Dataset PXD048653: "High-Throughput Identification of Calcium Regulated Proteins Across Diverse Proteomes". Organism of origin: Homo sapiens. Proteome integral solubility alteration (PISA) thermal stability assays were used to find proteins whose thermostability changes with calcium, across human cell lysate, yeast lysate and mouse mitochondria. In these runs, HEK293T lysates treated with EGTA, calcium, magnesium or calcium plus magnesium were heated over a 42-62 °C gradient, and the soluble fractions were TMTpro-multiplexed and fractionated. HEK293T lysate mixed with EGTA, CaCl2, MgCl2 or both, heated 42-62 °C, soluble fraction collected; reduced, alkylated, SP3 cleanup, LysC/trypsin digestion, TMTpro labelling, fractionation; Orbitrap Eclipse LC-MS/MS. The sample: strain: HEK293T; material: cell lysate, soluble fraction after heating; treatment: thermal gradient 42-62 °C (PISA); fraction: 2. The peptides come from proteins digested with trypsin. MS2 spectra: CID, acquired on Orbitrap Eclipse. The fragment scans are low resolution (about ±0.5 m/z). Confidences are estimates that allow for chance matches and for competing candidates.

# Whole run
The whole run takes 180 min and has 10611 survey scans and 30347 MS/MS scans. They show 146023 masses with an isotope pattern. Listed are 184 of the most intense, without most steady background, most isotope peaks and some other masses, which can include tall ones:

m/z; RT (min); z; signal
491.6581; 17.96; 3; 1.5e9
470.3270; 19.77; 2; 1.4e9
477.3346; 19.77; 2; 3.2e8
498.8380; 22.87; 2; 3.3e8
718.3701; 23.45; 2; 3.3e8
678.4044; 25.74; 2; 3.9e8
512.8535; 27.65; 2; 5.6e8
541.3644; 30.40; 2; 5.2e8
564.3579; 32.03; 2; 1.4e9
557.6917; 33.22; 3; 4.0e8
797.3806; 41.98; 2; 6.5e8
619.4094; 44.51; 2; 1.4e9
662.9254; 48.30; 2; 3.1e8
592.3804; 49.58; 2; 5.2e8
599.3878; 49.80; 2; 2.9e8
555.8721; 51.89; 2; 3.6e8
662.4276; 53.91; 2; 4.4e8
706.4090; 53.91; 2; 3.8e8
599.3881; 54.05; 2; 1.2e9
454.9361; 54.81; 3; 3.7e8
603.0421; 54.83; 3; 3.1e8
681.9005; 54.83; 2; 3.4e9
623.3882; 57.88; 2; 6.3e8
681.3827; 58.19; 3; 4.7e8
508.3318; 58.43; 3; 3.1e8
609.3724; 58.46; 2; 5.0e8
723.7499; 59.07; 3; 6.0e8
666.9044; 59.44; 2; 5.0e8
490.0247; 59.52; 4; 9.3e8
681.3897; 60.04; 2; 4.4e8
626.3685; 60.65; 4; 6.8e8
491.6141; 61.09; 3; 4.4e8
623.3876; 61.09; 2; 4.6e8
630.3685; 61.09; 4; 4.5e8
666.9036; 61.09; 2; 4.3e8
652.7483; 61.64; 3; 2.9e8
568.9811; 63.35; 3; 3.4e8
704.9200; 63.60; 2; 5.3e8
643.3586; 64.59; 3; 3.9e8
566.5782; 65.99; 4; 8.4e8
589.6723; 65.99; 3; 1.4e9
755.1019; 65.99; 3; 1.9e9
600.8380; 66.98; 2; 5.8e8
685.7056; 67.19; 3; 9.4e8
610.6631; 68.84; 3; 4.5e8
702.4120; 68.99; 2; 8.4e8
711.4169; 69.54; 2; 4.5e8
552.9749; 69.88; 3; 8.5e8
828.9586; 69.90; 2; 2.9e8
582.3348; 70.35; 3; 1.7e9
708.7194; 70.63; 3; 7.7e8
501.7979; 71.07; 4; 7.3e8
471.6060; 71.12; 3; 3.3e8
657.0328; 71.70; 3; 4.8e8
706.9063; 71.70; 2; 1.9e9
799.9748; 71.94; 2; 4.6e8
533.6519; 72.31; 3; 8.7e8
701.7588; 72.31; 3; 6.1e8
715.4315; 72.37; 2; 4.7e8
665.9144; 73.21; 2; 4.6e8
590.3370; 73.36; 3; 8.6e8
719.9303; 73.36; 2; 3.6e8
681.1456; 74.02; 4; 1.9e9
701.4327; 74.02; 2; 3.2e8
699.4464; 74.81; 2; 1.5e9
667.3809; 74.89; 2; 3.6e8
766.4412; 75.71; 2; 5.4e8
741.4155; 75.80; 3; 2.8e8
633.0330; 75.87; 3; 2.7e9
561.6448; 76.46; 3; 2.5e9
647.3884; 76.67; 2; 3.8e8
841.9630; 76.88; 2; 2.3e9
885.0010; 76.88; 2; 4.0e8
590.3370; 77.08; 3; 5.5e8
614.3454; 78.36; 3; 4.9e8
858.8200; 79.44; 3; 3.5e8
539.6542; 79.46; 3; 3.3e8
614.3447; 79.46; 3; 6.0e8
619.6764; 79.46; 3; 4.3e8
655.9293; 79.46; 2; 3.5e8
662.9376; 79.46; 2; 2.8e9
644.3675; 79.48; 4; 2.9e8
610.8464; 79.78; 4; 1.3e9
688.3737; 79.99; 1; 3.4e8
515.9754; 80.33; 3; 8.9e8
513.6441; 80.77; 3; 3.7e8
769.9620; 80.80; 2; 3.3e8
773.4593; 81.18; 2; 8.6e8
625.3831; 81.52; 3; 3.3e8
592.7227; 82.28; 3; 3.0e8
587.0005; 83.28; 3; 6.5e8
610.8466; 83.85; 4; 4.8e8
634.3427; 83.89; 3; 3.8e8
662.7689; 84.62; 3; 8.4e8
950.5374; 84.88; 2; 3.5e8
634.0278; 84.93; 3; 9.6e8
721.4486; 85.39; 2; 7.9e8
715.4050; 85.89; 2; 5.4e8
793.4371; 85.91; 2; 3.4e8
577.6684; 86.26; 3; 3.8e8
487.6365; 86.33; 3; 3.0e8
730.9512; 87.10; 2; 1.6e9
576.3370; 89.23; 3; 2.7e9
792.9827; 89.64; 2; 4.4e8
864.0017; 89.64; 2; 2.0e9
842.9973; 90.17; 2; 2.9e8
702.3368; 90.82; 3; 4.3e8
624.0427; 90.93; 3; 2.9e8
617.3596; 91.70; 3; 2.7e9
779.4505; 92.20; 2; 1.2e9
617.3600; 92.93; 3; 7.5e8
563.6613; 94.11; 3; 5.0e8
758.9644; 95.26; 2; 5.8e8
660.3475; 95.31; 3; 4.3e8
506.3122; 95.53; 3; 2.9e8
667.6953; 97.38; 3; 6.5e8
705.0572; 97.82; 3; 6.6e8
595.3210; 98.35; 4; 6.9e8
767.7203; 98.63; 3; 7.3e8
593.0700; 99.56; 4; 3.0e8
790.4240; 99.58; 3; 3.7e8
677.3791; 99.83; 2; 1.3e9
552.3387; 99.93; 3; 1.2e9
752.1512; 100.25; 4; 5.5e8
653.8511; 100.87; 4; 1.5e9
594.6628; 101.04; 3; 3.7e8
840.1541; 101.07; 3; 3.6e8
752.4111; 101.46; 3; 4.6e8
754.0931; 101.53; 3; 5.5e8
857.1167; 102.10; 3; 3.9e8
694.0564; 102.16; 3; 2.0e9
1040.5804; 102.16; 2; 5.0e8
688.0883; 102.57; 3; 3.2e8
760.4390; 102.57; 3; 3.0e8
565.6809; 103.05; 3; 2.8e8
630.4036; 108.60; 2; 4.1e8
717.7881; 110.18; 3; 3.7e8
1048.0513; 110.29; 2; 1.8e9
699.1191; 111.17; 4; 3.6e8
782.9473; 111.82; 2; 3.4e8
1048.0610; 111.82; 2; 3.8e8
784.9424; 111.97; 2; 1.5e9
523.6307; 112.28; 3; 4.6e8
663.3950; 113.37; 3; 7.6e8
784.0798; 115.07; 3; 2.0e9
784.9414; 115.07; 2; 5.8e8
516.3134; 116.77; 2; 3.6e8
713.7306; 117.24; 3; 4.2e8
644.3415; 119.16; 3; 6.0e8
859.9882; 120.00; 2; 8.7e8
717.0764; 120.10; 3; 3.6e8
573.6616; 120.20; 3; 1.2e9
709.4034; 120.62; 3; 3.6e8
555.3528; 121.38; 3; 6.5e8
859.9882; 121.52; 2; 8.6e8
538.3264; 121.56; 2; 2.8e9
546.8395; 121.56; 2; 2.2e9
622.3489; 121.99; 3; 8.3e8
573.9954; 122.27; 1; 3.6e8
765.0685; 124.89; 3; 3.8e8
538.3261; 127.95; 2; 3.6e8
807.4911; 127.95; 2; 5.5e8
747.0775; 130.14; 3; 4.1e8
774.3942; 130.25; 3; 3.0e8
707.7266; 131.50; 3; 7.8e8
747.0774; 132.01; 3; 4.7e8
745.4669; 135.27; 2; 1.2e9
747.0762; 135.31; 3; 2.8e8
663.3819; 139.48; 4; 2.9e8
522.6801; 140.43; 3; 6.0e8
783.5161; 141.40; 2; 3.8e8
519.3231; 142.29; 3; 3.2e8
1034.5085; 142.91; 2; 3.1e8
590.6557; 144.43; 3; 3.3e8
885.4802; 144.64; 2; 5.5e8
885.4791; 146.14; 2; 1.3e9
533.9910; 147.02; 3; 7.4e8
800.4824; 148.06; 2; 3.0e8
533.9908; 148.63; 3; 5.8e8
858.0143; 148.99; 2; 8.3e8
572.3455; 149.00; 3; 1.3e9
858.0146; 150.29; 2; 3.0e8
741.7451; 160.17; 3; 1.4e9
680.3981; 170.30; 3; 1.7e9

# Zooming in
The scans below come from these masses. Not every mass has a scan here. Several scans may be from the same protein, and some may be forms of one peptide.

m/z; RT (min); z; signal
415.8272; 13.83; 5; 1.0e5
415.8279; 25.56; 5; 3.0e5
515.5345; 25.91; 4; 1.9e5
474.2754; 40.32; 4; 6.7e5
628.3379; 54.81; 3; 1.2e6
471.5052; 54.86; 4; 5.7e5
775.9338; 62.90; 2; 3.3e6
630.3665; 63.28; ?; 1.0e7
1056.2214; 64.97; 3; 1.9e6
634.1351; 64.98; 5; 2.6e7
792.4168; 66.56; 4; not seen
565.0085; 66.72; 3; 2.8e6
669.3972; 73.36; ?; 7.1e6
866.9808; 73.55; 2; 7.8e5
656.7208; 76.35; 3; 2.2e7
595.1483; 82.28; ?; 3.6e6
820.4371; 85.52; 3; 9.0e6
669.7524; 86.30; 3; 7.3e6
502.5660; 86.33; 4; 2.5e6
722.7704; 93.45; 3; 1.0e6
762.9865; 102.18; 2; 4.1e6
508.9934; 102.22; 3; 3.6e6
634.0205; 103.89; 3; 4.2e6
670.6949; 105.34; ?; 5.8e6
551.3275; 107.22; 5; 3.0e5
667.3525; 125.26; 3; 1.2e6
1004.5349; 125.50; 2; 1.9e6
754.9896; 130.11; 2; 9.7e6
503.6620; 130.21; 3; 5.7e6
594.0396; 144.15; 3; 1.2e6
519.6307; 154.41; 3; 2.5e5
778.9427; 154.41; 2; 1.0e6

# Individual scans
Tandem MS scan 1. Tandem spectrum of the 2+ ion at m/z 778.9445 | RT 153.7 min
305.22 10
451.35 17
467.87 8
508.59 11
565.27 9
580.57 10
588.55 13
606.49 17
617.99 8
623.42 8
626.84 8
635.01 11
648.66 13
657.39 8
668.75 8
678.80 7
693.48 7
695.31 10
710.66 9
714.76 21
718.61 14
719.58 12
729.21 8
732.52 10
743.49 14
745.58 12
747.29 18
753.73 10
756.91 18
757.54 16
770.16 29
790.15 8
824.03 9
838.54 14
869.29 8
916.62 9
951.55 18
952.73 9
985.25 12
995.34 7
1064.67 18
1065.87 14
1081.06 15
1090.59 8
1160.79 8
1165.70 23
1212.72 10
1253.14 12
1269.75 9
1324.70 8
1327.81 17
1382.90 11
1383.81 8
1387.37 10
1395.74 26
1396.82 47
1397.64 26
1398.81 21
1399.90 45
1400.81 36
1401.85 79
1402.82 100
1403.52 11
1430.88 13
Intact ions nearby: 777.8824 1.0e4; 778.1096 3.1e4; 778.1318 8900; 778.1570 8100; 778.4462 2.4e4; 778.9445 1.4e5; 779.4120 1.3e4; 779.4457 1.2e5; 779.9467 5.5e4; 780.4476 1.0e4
Top candidate: [TMTpro]-STLLNTMFGLR (prob. 99%)
Matched peaks: y5 = 623.42; y7 = 838.54; y8 = 951.55; y9 = 1064.67; y10 = 1165.70; b3 = 606.49; b4 = 719.58; b8 = 1212.72; b9 = 1269.75; b10 = 1382.90; b3-H2O = 588.55; b6-H2O = 916.62; p-H2O++ = 770.16; y8 isotope = 952.73; y9 isotope = 1065.87; b10 isotope = 1383.81

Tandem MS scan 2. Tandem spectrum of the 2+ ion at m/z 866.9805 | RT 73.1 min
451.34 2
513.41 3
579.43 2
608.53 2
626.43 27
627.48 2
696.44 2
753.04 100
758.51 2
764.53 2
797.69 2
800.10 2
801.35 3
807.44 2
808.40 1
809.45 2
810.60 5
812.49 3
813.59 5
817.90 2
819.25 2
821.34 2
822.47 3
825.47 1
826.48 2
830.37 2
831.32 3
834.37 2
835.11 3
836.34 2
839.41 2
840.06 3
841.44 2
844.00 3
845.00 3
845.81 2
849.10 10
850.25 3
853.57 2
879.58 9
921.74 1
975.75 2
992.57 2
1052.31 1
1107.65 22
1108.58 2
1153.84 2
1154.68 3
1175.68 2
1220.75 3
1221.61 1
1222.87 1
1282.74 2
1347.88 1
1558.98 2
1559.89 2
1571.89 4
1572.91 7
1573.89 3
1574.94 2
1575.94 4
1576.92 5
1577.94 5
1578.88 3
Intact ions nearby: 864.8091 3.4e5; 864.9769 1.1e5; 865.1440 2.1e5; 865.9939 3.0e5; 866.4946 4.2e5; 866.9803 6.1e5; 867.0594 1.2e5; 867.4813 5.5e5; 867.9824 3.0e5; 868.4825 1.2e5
Top candidate: [Acetyl]-ADPK[TMTpro]YADLPGIAR (prob. 99%)
Matched peaks: y5 = 513.41; y6 = 626.43; y8 = 812.49; y11++ = 753.04; y12++ = 810.60; b4 = 758.51; b6 = 992.57; b7 = 1107.65; b8 = 1220.75; y6-H2O = 608.53; y6 isotope = 627.48; b7 isotope = 1108.58; b8 isotope = 1221.61

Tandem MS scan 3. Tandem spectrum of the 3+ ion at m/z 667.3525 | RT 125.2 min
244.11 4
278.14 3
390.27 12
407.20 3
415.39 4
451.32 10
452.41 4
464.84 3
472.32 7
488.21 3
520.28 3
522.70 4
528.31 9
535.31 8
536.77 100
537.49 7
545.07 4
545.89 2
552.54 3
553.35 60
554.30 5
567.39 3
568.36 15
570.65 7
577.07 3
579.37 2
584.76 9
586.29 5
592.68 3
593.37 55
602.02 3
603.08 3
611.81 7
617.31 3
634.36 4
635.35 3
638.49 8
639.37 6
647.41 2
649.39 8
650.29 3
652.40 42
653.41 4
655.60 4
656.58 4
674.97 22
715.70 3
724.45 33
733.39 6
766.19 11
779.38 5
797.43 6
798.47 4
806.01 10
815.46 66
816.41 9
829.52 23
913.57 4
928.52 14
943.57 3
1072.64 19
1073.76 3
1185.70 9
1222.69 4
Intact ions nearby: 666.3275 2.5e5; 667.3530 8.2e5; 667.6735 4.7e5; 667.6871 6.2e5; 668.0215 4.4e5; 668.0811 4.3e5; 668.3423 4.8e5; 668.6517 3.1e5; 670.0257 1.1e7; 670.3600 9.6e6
Top candidate: [TMTpro]-TFLYNELYVYNTR (prob. 98%)
Matched peaks: y3 = 390.27; y5 = 652.40; y6 = 815.46; y7 = 928.52; y7++ = 464.84; y9++ = 586.29; b4 = 829.52; b5 = 943.57; b6 = 1072.64; b6++ = 536.77; b7 = 1185.70; b7++ = 593.37; b8++ = 674.97; b10++ = 806.01; b12++ = 913.57; y5-H2O = 634.36; a3 = 638.49; y4-H2O or b2-H2O = 535.31; y4 or b2 = 553.35; y11++ or b9++ = 724.45; y5 isotope = 653.41; y6 isotope = 816.41; b6 isotope = 1073.76

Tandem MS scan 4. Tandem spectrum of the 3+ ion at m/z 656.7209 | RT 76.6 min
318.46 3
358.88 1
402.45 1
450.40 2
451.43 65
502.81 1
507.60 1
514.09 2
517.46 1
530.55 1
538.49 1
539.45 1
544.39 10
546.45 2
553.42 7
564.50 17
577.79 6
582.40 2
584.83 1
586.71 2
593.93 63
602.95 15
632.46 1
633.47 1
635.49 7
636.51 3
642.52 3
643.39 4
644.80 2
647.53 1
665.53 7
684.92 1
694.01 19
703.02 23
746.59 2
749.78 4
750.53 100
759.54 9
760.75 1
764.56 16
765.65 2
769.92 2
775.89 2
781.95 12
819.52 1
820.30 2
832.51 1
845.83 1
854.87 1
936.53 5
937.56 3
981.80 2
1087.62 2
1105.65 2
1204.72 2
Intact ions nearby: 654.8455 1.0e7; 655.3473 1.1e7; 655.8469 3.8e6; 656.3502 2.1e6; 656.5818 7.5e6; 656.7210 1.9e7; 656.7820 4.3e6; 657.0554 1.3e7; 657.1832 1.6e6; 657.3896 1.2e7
Top candidate: [TMTpro]-EVVAEDGTVVTIK[TMTpro] (prob. 99%)
Matched peaks: y1 = 451.43; y2 = 564.50; y3 = 665.53; y4 = 764.56; b8 = 1105.65; b8++ = 553.42; b9 = 1204.72; b9++ = 602.95; b11++ = 703.02; b8-H2O = 1087.62; b8-H2O++ = 544.39; b9-H2O++ = 593.93; b10-H2O++ = 643.39; b11-H2O++ = 694.01; b12-H2O++ = 750.53; y4 isotope = 765.65

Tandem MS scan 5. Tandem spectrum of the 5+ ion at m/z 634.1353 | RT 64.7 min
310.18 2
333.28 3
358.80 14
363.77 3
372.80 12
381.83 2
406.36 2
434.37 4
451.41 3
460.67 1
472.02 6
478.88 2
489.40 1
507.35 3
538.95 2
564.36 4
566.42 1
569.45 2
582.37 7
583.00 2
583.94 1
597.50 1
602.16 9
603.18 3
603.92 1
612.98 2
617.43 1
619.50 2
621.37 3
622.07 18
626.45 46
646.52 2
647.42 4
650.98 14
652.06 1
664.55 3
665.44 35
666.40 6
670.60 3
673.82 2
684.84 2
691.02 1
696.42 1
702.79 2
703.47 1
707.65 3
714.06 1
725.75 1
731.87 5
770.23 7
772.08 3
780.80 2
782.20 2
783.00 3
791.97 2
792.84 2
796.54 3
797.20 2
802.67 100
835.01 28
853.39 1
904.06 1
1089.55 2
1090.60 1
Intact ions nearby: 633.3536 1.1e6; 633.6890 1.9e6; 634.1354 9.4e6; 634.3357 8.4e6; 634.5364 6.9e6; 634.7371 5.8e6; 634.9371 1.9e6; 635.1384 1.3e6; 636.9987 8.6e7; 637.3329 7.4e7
Top candidate: [TMTpro]-TTGTPPDSSLVTYELHSRPEQDK[TMTpro] (prob. 99%)
Matched peaks: y1 = 451.41; y7++ = 582.37; y8++ = 650.98; y10++ = 772.08; y18+++ = 802.67; y19+++ = 835.01; b2 = 507.35; b3 = 564.36; b4 = 665.44; y1-NH3 = 434.37; b4-H2O = 647.42; b4 isotope = 666.40

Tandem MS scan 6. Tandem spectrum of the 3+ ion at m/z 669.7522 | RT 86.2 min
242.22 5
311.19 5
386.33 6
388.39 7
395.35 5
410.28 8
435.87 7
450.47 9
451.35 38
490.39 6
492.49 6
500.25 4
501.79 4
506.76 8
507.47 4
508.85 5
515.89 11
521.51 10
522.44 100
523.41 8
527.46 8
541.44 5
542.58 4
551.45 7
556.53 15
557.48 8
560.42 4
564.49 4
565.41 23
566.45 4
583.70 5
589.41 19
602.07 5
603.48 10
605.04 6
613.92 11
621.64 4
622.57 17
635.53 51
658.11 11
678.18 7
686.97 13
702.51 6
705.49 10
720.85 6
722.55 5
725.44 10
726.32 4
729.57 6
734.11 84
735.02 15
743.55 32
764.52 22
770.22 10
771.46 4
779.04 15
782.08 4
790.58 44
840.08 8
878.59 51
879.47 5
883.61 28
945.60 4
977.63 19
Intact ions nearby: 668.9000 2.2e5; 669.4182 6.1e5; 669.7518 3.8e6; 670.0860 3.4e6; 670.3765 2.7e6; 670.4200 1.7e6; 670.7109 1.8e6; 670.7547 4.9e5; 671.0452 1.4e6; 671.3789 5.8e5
Top candidate: LQSVLGK[TMTpro]VNEIAK[TMTpro] (prob. 99%)
Matched peaks: y1 = 451.35; y2 = 522.44; y3 = 635.53; y4 = 764.52; y5 = 878.59; y6 = 977.63; y7++ = 705.49; y8++ = 734.11; y9++ = 790.58; y9+++ = 527.46; y10++ = 840.08; y11++ = 883.61; y11+++ = 589.41; b2 = 242.22; b5 = 541.44; b7++ = 515.89; b8++ = 565.41; b9++ = 622.57; b10++ = 686.97; b11++ = 743.55; b12++ = 779.04; b3-H2O = 311.19; b4-H2O = 410.28; b8-H2O++ = 556.53; b12-H2O++ = 770.22; y5 isotope = 879.47

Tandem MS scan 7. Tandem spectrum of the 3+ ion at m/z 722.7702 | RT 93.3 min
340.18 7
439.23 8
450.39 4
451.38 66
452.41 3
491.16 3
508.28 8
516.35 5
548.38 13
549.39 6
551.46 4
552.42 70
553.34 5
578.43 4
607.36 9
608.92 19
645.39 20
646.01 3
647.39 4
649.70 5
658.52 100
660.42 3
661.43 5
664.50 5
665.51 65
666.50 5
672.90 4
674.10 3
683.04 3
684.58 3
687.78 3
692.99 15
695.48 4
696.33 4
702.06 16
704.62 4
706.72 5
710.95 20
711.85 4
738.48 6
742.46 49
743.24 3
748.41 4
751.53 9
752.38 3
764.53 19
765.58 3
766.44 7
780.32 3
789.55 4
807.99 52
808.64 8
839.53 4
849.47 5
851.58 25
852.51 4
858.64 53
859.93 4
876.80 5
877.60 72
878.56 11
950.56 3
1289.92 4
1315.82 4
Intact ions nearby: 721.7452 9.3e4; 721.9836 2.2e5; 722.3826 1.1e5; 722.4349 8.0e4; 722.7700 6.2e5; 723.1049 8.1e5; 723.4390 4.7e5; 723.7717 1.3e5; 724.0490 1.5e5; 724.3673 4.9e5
Top candidate: [TMTpro]-TTASVLPNQVSVITK[TMTpro] (prob. 99%)
Matched peaks: y1 = 451.38; y2 = 552.42; y3 = 665.51; y5 = 851.58; y9 = 1289.92; y9++ = 645.39; b3 = 578.43; b6 = 877.60; b9++ = 608.92; b10 = 1315.82; b10++ = 658.52; b13++ = 807.99; b14++ = 858.64; b4-H2O = 647.39; b12-H2O++ = 742.46; b11-H2O++ or y10-H2O++ = 692.99; b11++ or y10++ = 702.06; y11++ or b12++ = 751.53; y4 or b5 = 764.53; y1 isotope = 452.41; y2 isotope = 553.34; y3 isotope = 666.50; y5 isotope = 852.51; b6 isotope = 878.56

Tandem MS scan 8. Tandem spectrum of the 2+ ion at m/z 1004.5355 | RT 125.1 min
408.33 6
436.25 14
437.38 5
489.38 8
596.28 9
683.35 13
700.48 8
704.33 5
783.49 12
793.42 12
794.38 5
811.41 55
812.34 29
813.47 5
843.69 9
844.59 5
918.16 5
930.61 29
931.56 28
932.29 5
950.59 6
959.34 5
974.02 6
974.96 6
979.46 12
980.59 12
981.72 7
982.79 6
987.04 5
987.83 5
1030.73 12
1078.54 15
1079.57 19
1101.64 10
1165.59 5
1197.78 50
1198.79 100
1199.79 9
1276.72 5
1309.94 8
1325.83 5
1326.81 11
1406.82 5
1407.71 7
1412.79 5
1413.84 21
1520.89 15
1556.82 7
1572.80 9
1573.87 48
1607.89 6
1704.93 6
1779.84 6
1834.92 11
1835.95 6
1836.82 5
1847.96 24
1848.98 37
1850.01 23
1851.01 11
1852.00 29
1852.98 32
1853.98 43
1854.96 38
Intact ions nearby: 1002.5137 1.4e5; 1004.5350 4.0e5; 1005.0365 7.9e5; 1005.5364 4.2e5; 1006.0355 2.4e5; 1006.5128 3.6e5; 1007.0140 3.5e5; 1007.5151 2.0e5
Top candidate: [TMTpro]-MC[Carbamidomethyl]SQPAVSQLLSNIR (prob. 99%)
Matched peaks: y4 = 489.38; y7 = 843.69; y8 = 930.61; y11 = 1197.78; y12 = 1325.83; y13 = 1412.79; y14 = 1572.80; b1 = 436.25; b2 = 596.28; b3 = 683.35; b4 = 811.41; b6 = 979.46; b7 = 1078.54; b8 = 1165.59; b10 = 1406.82; b4-H2O = 793.42; b9-NH3 = 1276.72; a1 = 408.33; a4 = 783.49; b1 isotope = 437.38; b4 isotope = 812.34; y7 isotope = 844.59

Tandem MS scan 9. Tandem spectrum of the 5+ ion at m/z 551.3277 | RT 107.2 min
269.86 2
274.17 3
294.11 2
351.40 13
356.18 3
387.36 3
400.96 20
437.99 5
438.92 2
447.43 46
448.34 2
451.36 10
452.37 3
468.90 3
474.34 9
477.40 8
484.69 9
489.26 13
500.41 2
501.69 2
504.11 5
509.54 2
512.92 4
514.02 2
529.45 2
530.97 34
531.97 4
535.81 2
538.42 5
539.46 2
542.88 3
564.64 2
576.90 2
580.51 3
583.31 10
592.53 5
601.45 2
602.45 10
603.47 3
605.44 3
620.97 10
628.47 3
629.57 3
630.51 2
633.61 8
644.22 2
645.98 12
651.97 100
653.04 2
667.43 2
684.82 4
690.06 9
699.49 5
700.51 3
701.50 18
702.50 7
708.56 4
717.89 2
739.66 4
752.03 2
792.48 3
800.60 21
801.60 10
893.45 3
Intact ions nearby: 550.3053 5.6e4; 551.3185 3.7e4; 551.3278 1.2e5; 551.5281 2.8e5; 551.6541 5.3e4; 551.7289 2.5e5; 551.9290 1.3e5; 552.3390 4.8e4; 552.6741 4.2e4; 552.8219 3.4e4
Top candidate: [TMTpro]-ALIVVPC[Carbamidomethyl]AEGK[TMTpro]IPEESK[TMTpro] (prob. 99%)
Matched peaks: y1 = 451.36; y2 = 538.42; y3 = 667.43; y5 = 893.45; y5++ = 447.43; y12+++ = 651.97; b2 = 489.26; b3 = 602.45; b4 = 701.50; b4++ = 351.40; b5 = 800.60; b5++ = 400.96; y1 isotope = 452.37; y2 isotope = 539.46; b3 isotope = 603.47; b4 isotope = 702.50; b5 isotope = 801.60

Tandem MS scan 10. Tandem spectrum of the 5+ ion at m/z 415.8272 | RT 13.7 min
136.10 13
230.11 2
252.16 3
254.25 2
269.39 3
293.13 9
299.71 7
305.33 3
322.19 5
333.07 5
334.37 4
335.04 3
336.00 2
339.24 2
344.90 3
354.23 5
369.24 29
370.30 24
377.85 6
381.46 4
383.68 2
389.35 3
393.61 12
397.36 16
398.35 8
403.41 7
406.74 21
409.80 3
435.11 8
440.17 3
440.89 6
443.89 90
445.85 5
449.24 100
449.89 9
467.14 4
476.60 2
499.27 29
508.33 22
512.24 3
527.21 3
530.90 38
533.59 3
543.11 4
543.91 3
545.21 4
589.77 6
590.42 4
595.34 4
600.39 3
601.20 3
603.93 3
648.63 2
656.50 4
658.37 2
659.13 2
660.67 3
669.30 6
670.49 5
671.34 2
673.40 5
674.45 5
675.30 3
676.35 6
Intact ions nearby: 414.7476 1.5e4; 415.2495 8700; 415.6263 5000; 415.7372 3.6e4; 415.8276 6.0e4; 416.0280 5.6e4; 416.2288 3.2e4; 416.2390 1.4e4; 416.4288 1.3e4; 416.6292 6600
Top candidate: [TMTpro]-K[TMTpro]C[Carbamidomethyl]YEM[Oxidation]ASHLRR (prob. 80%); alternatively something unlisted (prob. 20%)
Matched peaks: y7++ = 443.89; y8++ = 508.33; y9+++ = 393.61; b1++ = 369.24; b2++ = 449.24; b3++ = 530.90; y8-H2O++ = 499.27; Imm-Y = 136.10

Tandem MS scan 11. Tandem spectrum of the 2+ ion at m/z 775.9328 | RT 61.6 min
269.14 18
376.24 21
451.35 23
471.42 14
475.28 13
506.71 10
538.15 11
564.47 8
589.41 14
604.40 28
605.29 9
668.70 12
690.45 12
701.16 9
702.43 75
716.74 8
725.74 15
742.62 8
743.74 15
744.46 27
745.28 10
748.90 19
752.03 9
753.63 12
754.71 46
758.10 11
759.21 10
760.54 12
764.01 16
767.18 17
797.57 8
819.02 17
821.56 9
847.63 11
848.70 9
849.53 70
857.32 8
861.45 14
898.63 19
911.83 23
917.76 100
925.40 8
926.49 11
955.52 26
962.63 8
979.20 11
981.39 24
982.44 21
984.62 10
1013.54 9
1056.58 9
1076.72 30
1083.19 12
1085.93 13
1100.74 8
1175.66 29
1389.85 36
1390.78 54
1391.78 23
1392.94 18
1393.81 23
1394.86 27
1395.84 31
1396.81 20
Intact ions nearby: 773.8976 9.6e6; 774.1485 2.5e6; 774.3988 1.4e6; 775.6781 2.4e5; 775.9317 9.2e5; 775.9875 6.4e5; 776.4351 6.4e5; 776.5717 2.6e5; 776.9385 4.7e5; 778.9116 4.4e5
Top candidate: [TMTpro]-AVNLFPAGTNSR (prob. 99%)
Matched peaks: y9 = 962.63; y10 = 1076.72; b2 = 475.28; b3 = 589.41; b8-H2O = 1056.58; a5 = 821.56; y3 or b1 = 376.24; y7 or b4 = 702.43; y8 or b5 = 849.53; y11 or b9 = 1175.66; p-H2O++ = 767.18

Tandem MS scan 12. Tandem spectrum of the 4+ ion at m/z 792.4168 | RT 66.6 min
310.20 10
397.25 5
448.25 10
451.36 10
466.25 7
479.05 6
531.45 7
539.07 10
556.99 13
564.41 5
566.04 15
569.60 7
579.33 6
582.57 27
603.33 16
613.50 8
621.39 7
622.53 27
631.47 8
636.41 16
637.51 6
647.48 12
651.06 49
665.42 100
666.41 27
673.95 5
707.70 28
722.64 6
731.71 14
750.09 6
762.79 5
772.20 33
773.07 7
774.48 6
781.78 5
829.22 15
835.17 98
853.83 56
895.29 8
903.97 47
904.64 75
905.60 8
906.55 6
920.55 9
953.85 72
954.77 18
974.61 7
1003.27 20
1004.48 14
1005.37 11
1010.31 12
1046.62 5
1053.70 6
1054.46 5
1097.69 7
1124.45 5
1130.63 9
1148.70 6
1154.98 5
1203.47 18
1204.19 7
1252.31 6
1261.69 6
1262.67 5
Same neutral mass as scan 5, in a different charge state, but 2 min later. The peaks in common include scan 5's b3, b4, y1, y7++, y8++, y10++ and y19+++.
Top candidate: [TMTpro]-TTGTPPDSSLVTYELHSRPEQDK[TMTpro] (prob. 99%)
Matched peaks: y1 = 451.36; y5 = 920.55; y6++ = 539.07; y7++ = 582.57; y8++ = 651.06; y9++ = 707.70; y10++ = 772.20; y11++ = 853.83; y12++ = 903.97; y12+++ = 603.33; y13++ = 953.85; y13+++ = 636.41; y14++ = 1010.31; y15++ = 1053.70; y18++ = 1203.47; y19+++ = 835.17; b3 = 564.41; b4 = 665.42; b7 = 974.61; b9 = 1148.70; b10 = 1261.69; b4-H2O = 647.48; b9-H2O = 1130.63; b12++ or y16+++ = 731.71; b4 isotope = 666.41; b10 isotope = 1262.67

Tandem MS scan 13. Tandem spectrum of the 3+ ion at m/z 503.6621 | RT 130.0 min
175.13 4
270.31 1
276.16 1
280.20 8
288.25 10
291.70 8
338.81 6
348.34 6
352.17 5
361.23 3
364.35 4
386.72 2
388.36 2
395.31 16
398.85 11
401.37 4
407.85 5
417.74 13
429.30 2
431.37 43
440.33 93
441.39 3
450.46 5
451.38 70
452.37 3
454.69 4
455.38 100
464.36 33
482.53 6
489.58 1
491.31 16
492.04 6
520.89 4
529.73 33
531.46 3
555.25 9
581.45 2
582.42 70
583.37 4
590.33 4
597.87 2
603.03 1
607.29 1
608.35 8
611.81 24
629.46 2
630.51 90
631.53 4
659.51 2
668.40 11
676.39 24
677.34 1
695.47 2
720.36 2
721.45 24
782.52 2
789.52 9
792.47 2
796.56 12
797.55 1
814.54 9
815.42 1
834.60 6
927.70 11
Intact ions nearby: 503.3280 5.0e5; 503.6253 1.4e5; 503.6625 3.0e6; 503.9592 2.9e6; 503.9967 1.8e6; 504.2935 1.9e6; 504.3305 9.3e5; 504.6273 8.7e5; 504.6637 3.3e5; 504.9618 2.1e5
Top candidate: [TMTpro]-LLVPSLMK[TMTpro] (prob. 99%)
Matched peaks: y1 = 451.38; y2 = 582.42; y2++ = 291.70; y3 = 695.47; y3++ = 348.34; y4 = 782.52; y5++ = 440.33; b2 = 531.46; b3 = 630.51; b4++ = 364.35; b5 = 814.54; b5++ = 407.85; b6 = 927.70; b6++ = 464.36; b7++ = 529.73; y5-H2O++ = 431.37; b5-H2O = 796.56; b5-H2O++ = 398.85; b6-H2O++ = 455.38; b7-H2O++ = 520.89; y1 isotope = 452.37; y2 isotope = 583.37; b3 isotope = 631.53; b5-H2O isotope = 797.55; b5 isotope = 815.42

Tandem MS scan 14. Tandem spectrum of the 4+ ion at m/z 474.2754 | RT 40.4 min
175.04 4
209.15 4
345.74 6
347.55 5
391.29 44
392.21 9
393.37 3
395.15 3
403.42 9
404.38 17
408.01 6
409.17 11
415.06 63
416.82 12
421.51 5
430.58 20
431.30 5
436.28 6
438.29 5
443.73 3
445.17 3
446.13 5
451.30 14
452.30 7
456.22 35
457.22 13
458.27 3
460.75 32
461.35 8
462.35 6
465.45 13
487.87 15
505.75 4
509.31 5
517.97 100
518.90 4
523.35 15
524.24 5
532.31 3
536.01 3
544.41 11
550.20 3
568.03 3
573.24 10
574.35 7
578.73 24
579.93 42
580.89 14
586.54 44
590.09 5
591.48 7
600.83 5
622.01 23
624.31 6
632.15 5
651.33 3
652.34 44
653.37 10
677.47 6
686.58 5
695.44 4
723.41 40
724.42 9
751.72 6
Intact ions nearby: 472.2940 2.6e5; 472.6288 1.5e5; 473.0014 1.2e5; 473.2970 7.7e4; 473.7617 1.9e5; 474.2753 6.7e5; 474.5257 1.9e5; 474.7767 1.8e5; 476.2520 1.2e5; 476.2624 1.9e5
Top candidate: [TMTpro]-SMEAHNILSK[TMTpro]R (prob. 99%)
Matched peaks: y1 = 175.04; y4++ = 404.38; y5++ = 460.75; y6++ = 517.97; y7++ = 586.54; y7+++ = 391.29; y8++ = 622.01; y8+++ = 415.06; y9++ = 686.58; b2 = 523.35; b3 = 652.34; b4 = 723.41; b5++ = 430.58; b6++ = 487.87; b7++ = 544.41; a3 = 624.31; b2 isotope = 524.24; b3 isotope = 653.37; b4 isotope = 724.42

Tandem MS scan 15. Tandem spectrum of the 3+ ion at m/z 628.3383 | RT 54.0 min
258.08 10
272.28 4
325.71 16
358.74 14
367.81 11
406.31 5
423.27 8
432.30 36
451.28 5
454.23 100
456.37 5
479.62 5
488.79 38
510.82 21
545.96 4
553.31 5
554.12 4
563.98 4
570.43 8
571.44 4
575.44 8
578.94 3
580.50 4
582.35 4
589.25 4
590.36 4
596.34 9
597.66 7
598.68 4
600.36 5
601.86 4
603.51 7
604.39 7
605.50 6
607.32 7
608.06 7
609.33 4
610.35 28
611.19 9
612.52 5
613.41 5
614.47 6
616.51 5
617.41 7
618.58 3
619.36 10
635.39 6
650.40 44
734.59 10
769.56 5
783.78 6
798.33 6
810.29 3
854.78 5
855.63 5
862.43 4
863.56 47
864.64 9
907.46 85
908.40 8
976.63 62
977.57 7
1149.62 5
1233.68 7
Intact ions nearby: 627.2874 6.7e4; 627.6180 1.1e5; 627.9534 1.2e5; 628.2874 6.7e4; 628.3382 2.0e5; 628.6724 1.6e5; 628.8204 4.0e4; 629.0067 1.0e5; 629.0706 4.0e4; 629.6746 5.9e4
Top candidate: [TMTpro]-TQTVELPC[Carbamidomethyl]PPPSPR (prob. 99%)
Matched peaks: y2 = 272.28; y4 = 456.37; y5 = 553.31; y6 = 650.40; y6++ = 325.71; y8 = 907.46; y8++ = 454.23; y9++ = 510.82; y10 = 1149.62; y10++ = 575.44; b1 = 406.31; b3 = 635.39; b4 = 734.59; b4++ = 367.81; b5 = 863.56; b5++ = 432.30; b6 = 976.63; b6++ = 488.79; b8 = 1233.68; a3 = 607.32; b5 isotope = 864.64; y8 isotope = 908.40; b6 isotope = 977.57

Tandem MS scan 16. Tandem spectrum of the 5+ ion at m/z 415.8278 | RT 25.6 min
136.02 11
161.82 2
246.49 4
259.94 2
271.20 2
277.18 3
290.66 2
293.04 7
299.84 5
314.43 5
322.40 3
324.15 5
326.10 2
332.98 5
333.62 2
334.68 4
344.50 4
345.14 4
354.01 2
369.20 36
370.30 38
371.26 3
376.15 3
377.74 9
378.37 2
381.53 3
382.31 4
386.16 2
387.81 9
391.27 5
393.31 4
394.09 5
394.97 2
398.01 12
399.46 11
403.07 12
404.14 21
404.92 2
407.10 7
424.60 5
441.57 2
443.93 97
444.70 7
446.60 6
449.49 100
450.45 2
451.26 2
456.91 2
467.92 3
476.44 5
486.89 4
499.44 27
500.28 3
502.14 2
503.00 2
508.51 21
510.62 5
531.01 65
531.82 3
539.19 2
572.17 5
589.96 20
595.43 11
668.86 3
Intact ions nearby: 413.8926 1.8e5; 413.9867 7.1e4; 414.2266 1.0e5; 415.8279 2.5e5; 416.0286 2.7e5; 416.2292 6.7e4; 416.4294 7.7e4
Top candidate: [TMTpro]-K[TMTpro]C[Carbamidomethyl]YEM[Oxidation]ASHLRR (prob. 85%); alternatively something unlisted (prob. 15%)
Matched peaks: y6++ = 370.30; y7++ = 443.93; y8++ = 508.51; y9++ = 589.96; b1++ = 369.20; b2++ = 449.49; b3++ = 531.01; b4++ = 595.43; y8-H2O++ = 499.44; Imm-Y = 136.02

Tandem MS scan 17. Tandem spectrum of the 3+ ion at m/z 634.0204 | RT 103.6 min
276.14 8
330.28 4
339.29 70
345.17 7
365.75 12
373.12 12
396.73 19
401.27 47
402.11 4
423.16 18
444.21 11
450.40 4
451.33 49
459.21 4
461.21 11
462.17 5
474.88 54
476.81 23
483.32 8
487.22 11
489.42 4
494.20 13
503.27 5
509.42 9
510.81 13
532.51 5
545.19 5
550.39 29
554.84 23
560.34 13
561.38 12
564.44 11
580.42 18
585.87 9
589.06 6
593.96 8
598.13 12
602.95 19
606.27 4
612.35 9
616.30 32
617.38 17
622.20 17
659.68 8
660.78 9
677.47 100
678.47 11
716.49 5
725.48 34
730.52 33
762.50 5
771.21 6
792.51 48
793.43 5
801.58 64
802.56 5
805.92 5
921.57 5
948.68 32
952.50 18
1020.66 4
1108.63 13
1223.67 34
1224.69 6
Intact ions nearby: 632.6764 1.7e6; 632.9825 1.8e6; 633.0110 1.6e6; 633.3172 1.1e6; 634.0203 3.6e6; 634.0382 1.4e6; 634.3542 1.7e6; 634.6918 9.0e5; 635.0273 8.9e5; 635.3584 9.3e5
Top candidate: [TMTpro]-ALAGLAFC[Carbamidomethyl]DPEK[TMTpro] (prob. 99%)
Matched peaks: y1 = 451.33; y2 = 580.42; y3 = 677.47; y3++ = 339.29; y4 = 792.51; y4++ = 396.73; y5 = 952.50; y5++ = 476.81; y6++ = 550.39; y7++ = 585.87; b2 = 489.42; b3 = 560.34; b5 = 730.52; b5++ = 365.75; b6 = 801.58; b6++ = 401.27; b7 = 948.68; b7++ = 474.88; b8 = 1108.63; b8++ = 554.84; b9 = 1223.67; b9++ = 612.35; b10++ = 660.78; b11++ = 725.48; b11-H2O++ = 716.49; a3 = 532.51; y3 isotope = 678.47; y4 isotope = 793.43; b6 isotope = 802.56; b9 isotope = 1224.69

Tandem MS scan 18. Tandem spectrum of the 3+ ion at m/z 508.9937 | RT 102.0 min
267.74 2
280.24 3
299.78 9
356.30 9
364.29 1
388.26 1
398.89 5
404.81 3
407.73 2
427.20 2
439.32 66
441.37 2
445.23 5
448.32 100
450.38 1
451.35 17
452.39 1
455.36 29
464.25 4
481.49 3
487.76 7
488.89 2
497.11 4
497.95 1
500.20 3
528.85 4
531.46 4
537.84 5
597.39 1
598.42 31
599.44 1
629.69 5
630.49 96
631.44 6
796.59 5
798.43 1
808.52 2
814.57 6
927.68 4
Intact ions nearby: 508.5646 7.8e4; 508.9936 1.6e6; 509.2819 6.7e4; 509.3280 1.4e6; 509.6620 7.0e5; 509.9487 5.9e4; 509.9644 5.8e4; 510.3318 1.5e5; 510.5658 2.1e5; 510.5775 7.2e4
Against scan 13, this peptide measures about 15.99 Da heavier. Recurring here: that scan's b2, b3, b5, b5++, b6 and y1. Shifted by that mass, divided by the ion's charge: that scan's b7++ to 537.84, y2 to 598.42, y2++ to 299.78, y3++ to 356.30, y5++ to 448.32.
Top candidate: [TMTpro]-LLVPSLM[Oxidation]K[TMTpro] (prob. 99%)
Matched peaks: y1 = 451.35; y2 = 598.42; y2++ = 299.78; y3++ = 356.30; y5++ = 448.32; b2 = 531.46; b3 = 630.49; b5 = 814.57; b5++ = 407.73; b6 = 927.68; b7++ = 537.84; y5-H2O++ = 439.32; b5-H2O = 796.59; b5-H2O++ = 398.89; b6-H2O++ = 455.36; b7-H2O++ = 528.85; y1 isotope = 452.39; y2 isotope = 599.44; b3 isotope = 631.44

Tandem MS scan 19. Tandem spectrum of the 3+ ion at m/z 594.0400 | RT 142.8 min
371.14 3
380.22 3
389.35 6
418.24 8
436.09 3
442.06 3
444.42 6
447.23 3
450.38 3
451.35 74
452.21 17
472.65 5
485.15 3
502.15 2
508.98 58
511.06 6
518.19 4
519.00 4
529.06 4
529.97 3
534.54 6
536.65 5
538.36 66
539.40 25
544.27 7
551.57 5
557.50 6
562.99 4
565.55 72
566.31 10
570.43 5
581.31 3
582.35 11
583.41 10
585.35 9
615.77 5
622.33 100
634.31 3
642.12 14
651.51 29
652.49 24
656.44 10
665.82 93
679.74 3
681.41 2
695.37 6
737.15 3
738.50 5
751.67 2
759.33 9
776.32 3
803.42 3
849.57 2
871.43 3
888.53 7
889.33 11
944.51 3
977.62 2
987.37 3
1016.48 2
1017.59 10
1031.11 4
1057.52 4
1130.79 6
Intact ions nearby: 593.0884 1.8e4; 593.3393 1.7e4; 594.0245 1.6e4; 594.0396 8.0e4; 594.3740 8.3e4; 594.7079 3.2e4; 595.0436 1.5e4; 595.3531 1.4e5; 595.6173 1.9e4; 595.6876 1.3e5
Top candidate: [TMTpro]-VIELQEIISK[TMTpro] (prob. 99%)
Matched peaks: y1 = 451.35; y2 = 538.36; y3 = 651.51; b4 = 759.33; b6 = 1016.48; b6++ = 508.98; b7++ = 565.55; b8++ = 622.33; b9++ = 665.82; b9-H2O++ = 656.44; y1 isotope = 452.21; y2 isotope = 539.40

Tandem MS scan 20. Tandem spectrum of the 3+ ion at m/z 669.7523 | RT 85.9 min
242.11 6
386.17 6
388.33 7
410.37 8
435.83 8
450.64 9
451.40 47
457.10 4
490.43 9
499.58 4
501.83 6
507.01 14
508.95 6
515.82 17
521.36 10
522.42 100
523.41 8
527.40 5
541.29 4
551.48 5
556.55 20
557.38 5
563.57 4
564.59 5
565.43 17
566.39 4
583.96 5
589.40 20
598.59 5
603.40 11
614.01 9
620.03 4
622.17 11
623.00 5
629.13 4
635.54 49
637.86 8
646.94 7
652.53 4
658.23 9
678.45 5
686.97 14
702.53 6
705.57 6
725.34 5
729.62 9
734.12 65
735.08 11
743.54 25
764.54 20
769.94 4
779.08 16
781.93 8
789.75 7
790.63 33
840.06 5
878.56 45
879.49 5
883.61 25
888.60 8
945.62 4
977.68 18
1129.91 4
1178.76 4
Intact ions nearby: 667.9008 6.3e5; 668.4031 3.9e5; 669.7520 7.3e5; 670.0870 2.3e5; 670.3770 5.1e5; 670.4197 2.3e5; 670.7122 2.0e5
The same precursor as scan 6 and at about the same time. The peaks in common include that scan's y5, y6, y7++, y8++, y9++, y10++, y11++ and y11+++.
Top candidate: LQSVLGK[TMTpro]VNEIAK[TMTpro] (prob. 99%)
Matched peaks: y1 = 451.40; y2 = 522.42; y3 = 635.54; y4 = 764.54; y5 = 878.56; y6 = 977.68; y7++ = 705.57; y8++ = 734.12; y9++ = 790.63; y10++ = 840.06; y11++ = 883.61; y11+++ = 589.40; b2 = 242.11; b5 = 541.29; b7++ = 515.82; b8 = 1129.91; b8++ = 565.43; b10++ = 686.97; b11++ = 743.54; b12++ = 779.08; b4-H2O = 410.37; b7-H2O++ = 507.01; b8-H2O++ = 556.55; y5 isotope = 879.49

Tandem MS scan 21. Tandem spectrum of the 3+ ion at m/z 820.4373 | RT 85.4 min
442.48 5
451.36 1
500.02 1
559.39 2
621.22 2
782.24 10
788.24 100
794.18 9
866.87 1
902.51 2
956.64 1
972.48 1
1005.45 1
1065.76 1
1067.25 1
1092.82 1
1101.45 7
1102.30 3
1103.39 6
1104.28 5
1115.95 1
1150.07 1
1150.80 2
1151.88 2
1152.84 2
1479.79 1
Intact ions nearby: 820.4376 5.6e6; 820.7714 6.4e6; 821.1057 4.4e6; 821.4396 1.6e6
Top candidate: [TMTpro]-NAS[Phospho]ASFQELEDK[TMTpro]K[TMTpro] (prob. 65%); alternatively [TMTpro]-NASAS[Phospho]FQELEDK[TMTpro]K[TMTpro] (prob. 20%); alternatively something unlisted (prob. 15%)
Matched peaks (top candidate): y2++ = 442.48; b3-H3PO4 = 559.39; p-H3PO4+++ = 788.24

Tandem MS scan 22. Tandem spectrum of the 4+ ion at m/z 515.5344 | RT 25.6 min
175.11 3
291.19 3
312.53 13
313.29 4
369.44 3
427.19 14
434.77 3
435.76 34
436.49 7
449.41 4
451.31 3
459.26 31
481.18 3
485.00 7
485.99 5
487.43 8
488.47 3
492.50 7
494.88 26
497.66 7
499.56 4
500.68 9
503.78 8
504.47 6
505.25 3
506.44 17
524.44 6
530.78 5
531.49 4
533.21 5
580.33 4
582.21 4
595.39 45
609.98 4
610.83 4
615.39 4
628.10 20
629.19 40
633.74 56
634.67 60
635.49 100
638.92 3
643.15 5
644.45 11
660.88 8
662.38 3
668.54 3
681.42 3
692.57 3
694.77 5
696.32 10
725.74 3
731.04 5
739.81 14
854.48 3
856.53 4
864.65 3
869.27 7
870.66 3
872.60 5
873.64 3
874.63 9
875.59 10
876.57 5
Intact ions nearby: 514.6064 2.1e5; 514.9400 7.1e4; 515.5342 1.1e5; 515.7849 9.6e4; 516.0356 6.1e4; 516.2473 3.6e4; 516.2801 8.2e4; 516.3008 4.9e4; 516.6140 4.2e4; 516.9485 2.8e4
Compared with scan 16, this peptide measures about 15.99 Da lighter. The peaks in common include scan 16's b4++. Shifted by that mass, divided by the ion's charge: scan 16's y7++ to 435.76, y8++ to 500.68.
Top candidate: [TMTpro]-K[TMTpro]C[Carbamidomethyl]YEMASHLRR (prob. 99%)
Matched peaks: y1 = 175.11; y5 = 668.54; y7++ = 435.76; y8++ = 500.68; b4++ = 595.39; b5++ = 660.88; b6++ = 696.32; b7++ = 739.81; b10+++ = 629.19

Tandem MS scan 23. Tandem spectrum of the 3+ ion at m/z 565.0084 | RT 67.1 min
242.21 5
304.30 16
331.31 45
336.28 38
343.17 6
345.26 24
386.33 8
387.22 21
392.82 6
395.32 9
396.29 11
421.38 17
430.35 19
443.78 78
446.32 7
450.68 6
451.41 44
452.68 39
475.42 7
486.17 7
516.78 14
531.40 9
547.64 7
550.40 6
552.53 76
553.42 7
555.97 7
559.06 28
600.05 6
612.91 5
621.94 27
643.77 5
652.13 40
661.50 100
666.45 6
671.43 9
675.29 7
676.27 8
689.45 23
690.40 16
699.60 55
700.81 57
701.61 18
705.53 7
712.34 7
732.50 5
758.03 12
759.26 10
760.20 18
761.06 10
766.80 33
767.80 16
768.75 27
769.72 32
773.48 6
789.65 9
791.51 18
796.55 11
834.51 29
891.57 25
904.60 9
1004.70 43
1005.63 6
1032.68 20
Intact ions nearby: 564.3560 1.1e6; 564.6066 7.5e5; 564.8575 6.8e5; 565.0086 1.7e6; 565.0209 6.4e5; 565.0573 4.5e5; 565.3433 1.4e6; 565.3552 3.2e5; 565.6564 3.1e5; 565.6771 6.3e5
Top candidate: [TMTpro]-LSSLEGLHTK[TMTpro] (prob. 99%)
Matched peaks: y1 = 451.41; y2 = 552.53; y3 = 689.45; y3++ = 345.26; y5++ = 430.35; b4 = 705.53; b5 = 834.51; b6 = 891.57; b6++ = 446.32; b7 = 1004.70; b9++ = 621.94; y3-H2O = 671.43; y5-H2O++ = 421.38; b9-H2O++ = 612.91; p-H2O+++ = 559.06; y2 isotope = 553.42; b7 isotope = 1005.63

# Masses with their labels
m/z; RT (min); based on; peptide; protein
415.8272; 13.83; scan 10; [TMTpro]-K[TMTpro]C[Carbamidomethyl]YEM[Oxidation]ASHLRR (uncertain); PFN1, if the peptide is right
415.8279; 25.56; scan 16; [TMTpro]-K[TMTpro]C[Carbamidomethyl]YEM[Oxidation]ASHLRR; PFN1
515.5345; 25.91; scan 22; [TMTpro]-K[TMTpro]C[Carbamidomethyl]YEMASHLRR; PFN1
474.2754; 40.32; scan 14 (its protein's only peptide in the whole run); [TMTpro]-SMEAHNILSK[TMTpro]R; SSU72 (rests on one peptide)
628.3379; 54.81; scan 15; [TMTpro]-TQTVELPC[Carbamidomethyl]PPPSPR; KLHDC4
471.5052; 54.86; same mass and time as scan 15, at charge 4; [TMTpro]-TQTVELPC[Carbamidomethyl]PPPSPR; KLHDC4
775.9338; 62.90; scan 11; [TMTpro]-AVNLFPAGTNSR; DNAJC2
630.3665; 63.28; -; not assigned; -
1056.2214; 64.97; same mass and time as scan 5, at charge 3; [TMTpro]-TTGTPPDSSLVTYELHSRPEQDK[TMTpro]; DCTN2
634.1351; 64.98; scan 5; [TMTpro]-TTGTPPDSSLVTYELHSRPEQDK[TMTpro]; DCTN2
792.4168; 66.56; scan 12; [TMTpro]-TTGTPPDSSLVTYELHSRPEQDK[TMTpro]; DCTN2
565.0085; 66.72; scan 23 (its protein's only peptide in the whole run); [TMTpro]-LSSLEGLHTK[TMTpro]; NISCH (rests on one peptide)
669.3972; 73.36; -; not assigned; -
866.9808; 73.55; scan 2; [Acetyl]-ADPK[TMTpro]YADLPGIAR; DCTN2
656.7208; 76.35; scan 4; [TMTpro]-EVVAEDGTVVTIK[TMTpro]; KLHDC4
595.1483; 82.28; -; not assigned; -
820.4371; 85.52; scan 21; [TMTpro]-NAS[Phospho]ASFQELEDK[TMTpro]K[TMTpro] (site uncertain); DNAJC2
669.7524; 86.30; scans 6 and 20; LQSVLGK[TMTpro]VNEIAK[TMTpro]; DCTN2
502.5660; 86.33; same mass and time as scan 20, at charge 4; LQSVLGK[TMTpro]VNEIAK[TMTpro]; DCTN2
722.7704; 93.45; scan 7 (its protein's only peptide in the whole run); [TMTpro]-TTASVLPNQVSVITK[TMTpro]; ICE1 (rests on one peptide)
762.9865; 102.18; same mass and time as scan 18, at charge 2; [TMTpro]-LLVPSLM[Oxidation]K[TMTpro]; UBE4B
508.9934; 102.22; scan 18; [TMTpro]-LLVPSLM[Oxidation]K[TMTpro]; UBE4B
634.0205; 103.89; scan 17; [TMTpro]-ALAGLAFC[Carbamidomethyl]DPEK[TMTpro]; URGCP
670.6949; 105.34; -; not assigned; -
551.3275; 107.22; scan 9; [TMTpro]-ALIVVPC[Carbamidomethyl]AEGK[TMTpro]IPEESK[TMTpro]; SREK1
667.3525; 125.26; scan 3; [TMTpro]-TFLYNELYVYNTR; KLHDC4
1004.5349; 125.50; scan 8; [TMTpro]-MC[Carbamidomethyl]SQPAVSQLLSNIR; UBE4B
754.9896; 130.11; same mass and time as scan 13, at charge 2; [TMTpro]-LLVPSLMK[TMTpro]; UBE4B
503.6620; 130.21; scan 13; [TMTpro]-LLVPSLMK[TMTpro]; UBE4B
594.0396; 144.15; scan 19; [TMTpro]-VIELQEIISK[TMTpro]; PPFIA1
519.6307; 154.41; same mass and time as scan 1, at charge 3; [TMTpro]-STLLNTMFGLR; URGCP
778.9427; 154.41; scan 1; [TMTpro]-STLLNTMFGLR; URGCP

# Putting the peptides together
- Scans 1 and 17: 2 peptides of Up-regulator of cell proliferation (URGCP, Q8TCY9). These scans cover residues 706-716 and 861-872 of its 931 residues.
- Scans 2, 5, 6, 12 and 20: 3 peptides of Dynactin subunit 2 (DCTN2, Q13561). These scans cover residues 2-14, 195-217 and 283-295 of its 401 residues.
- Scans 3, 4 and 15: 3 peptides of Kelch domain-containing protein 4 (KLHDC4, Q8TBB5). These scans cover residues 51-64, 91-103 and 387-399 of its 520 residues.
- Scans 8, 13 and 18: 2 peptides of Ubiquitin conjugation factor E4 B (UBE4B, O95155). These scans cover residues 447-461 and 965-972 of its 1302 residues.
- Scans 11 and 21: 2 peptides of DnaJ homolog subfamily C member 2 (DNAJC2, Q99543). These scans cover residues 45-57 and 465-476 of its 621 residues.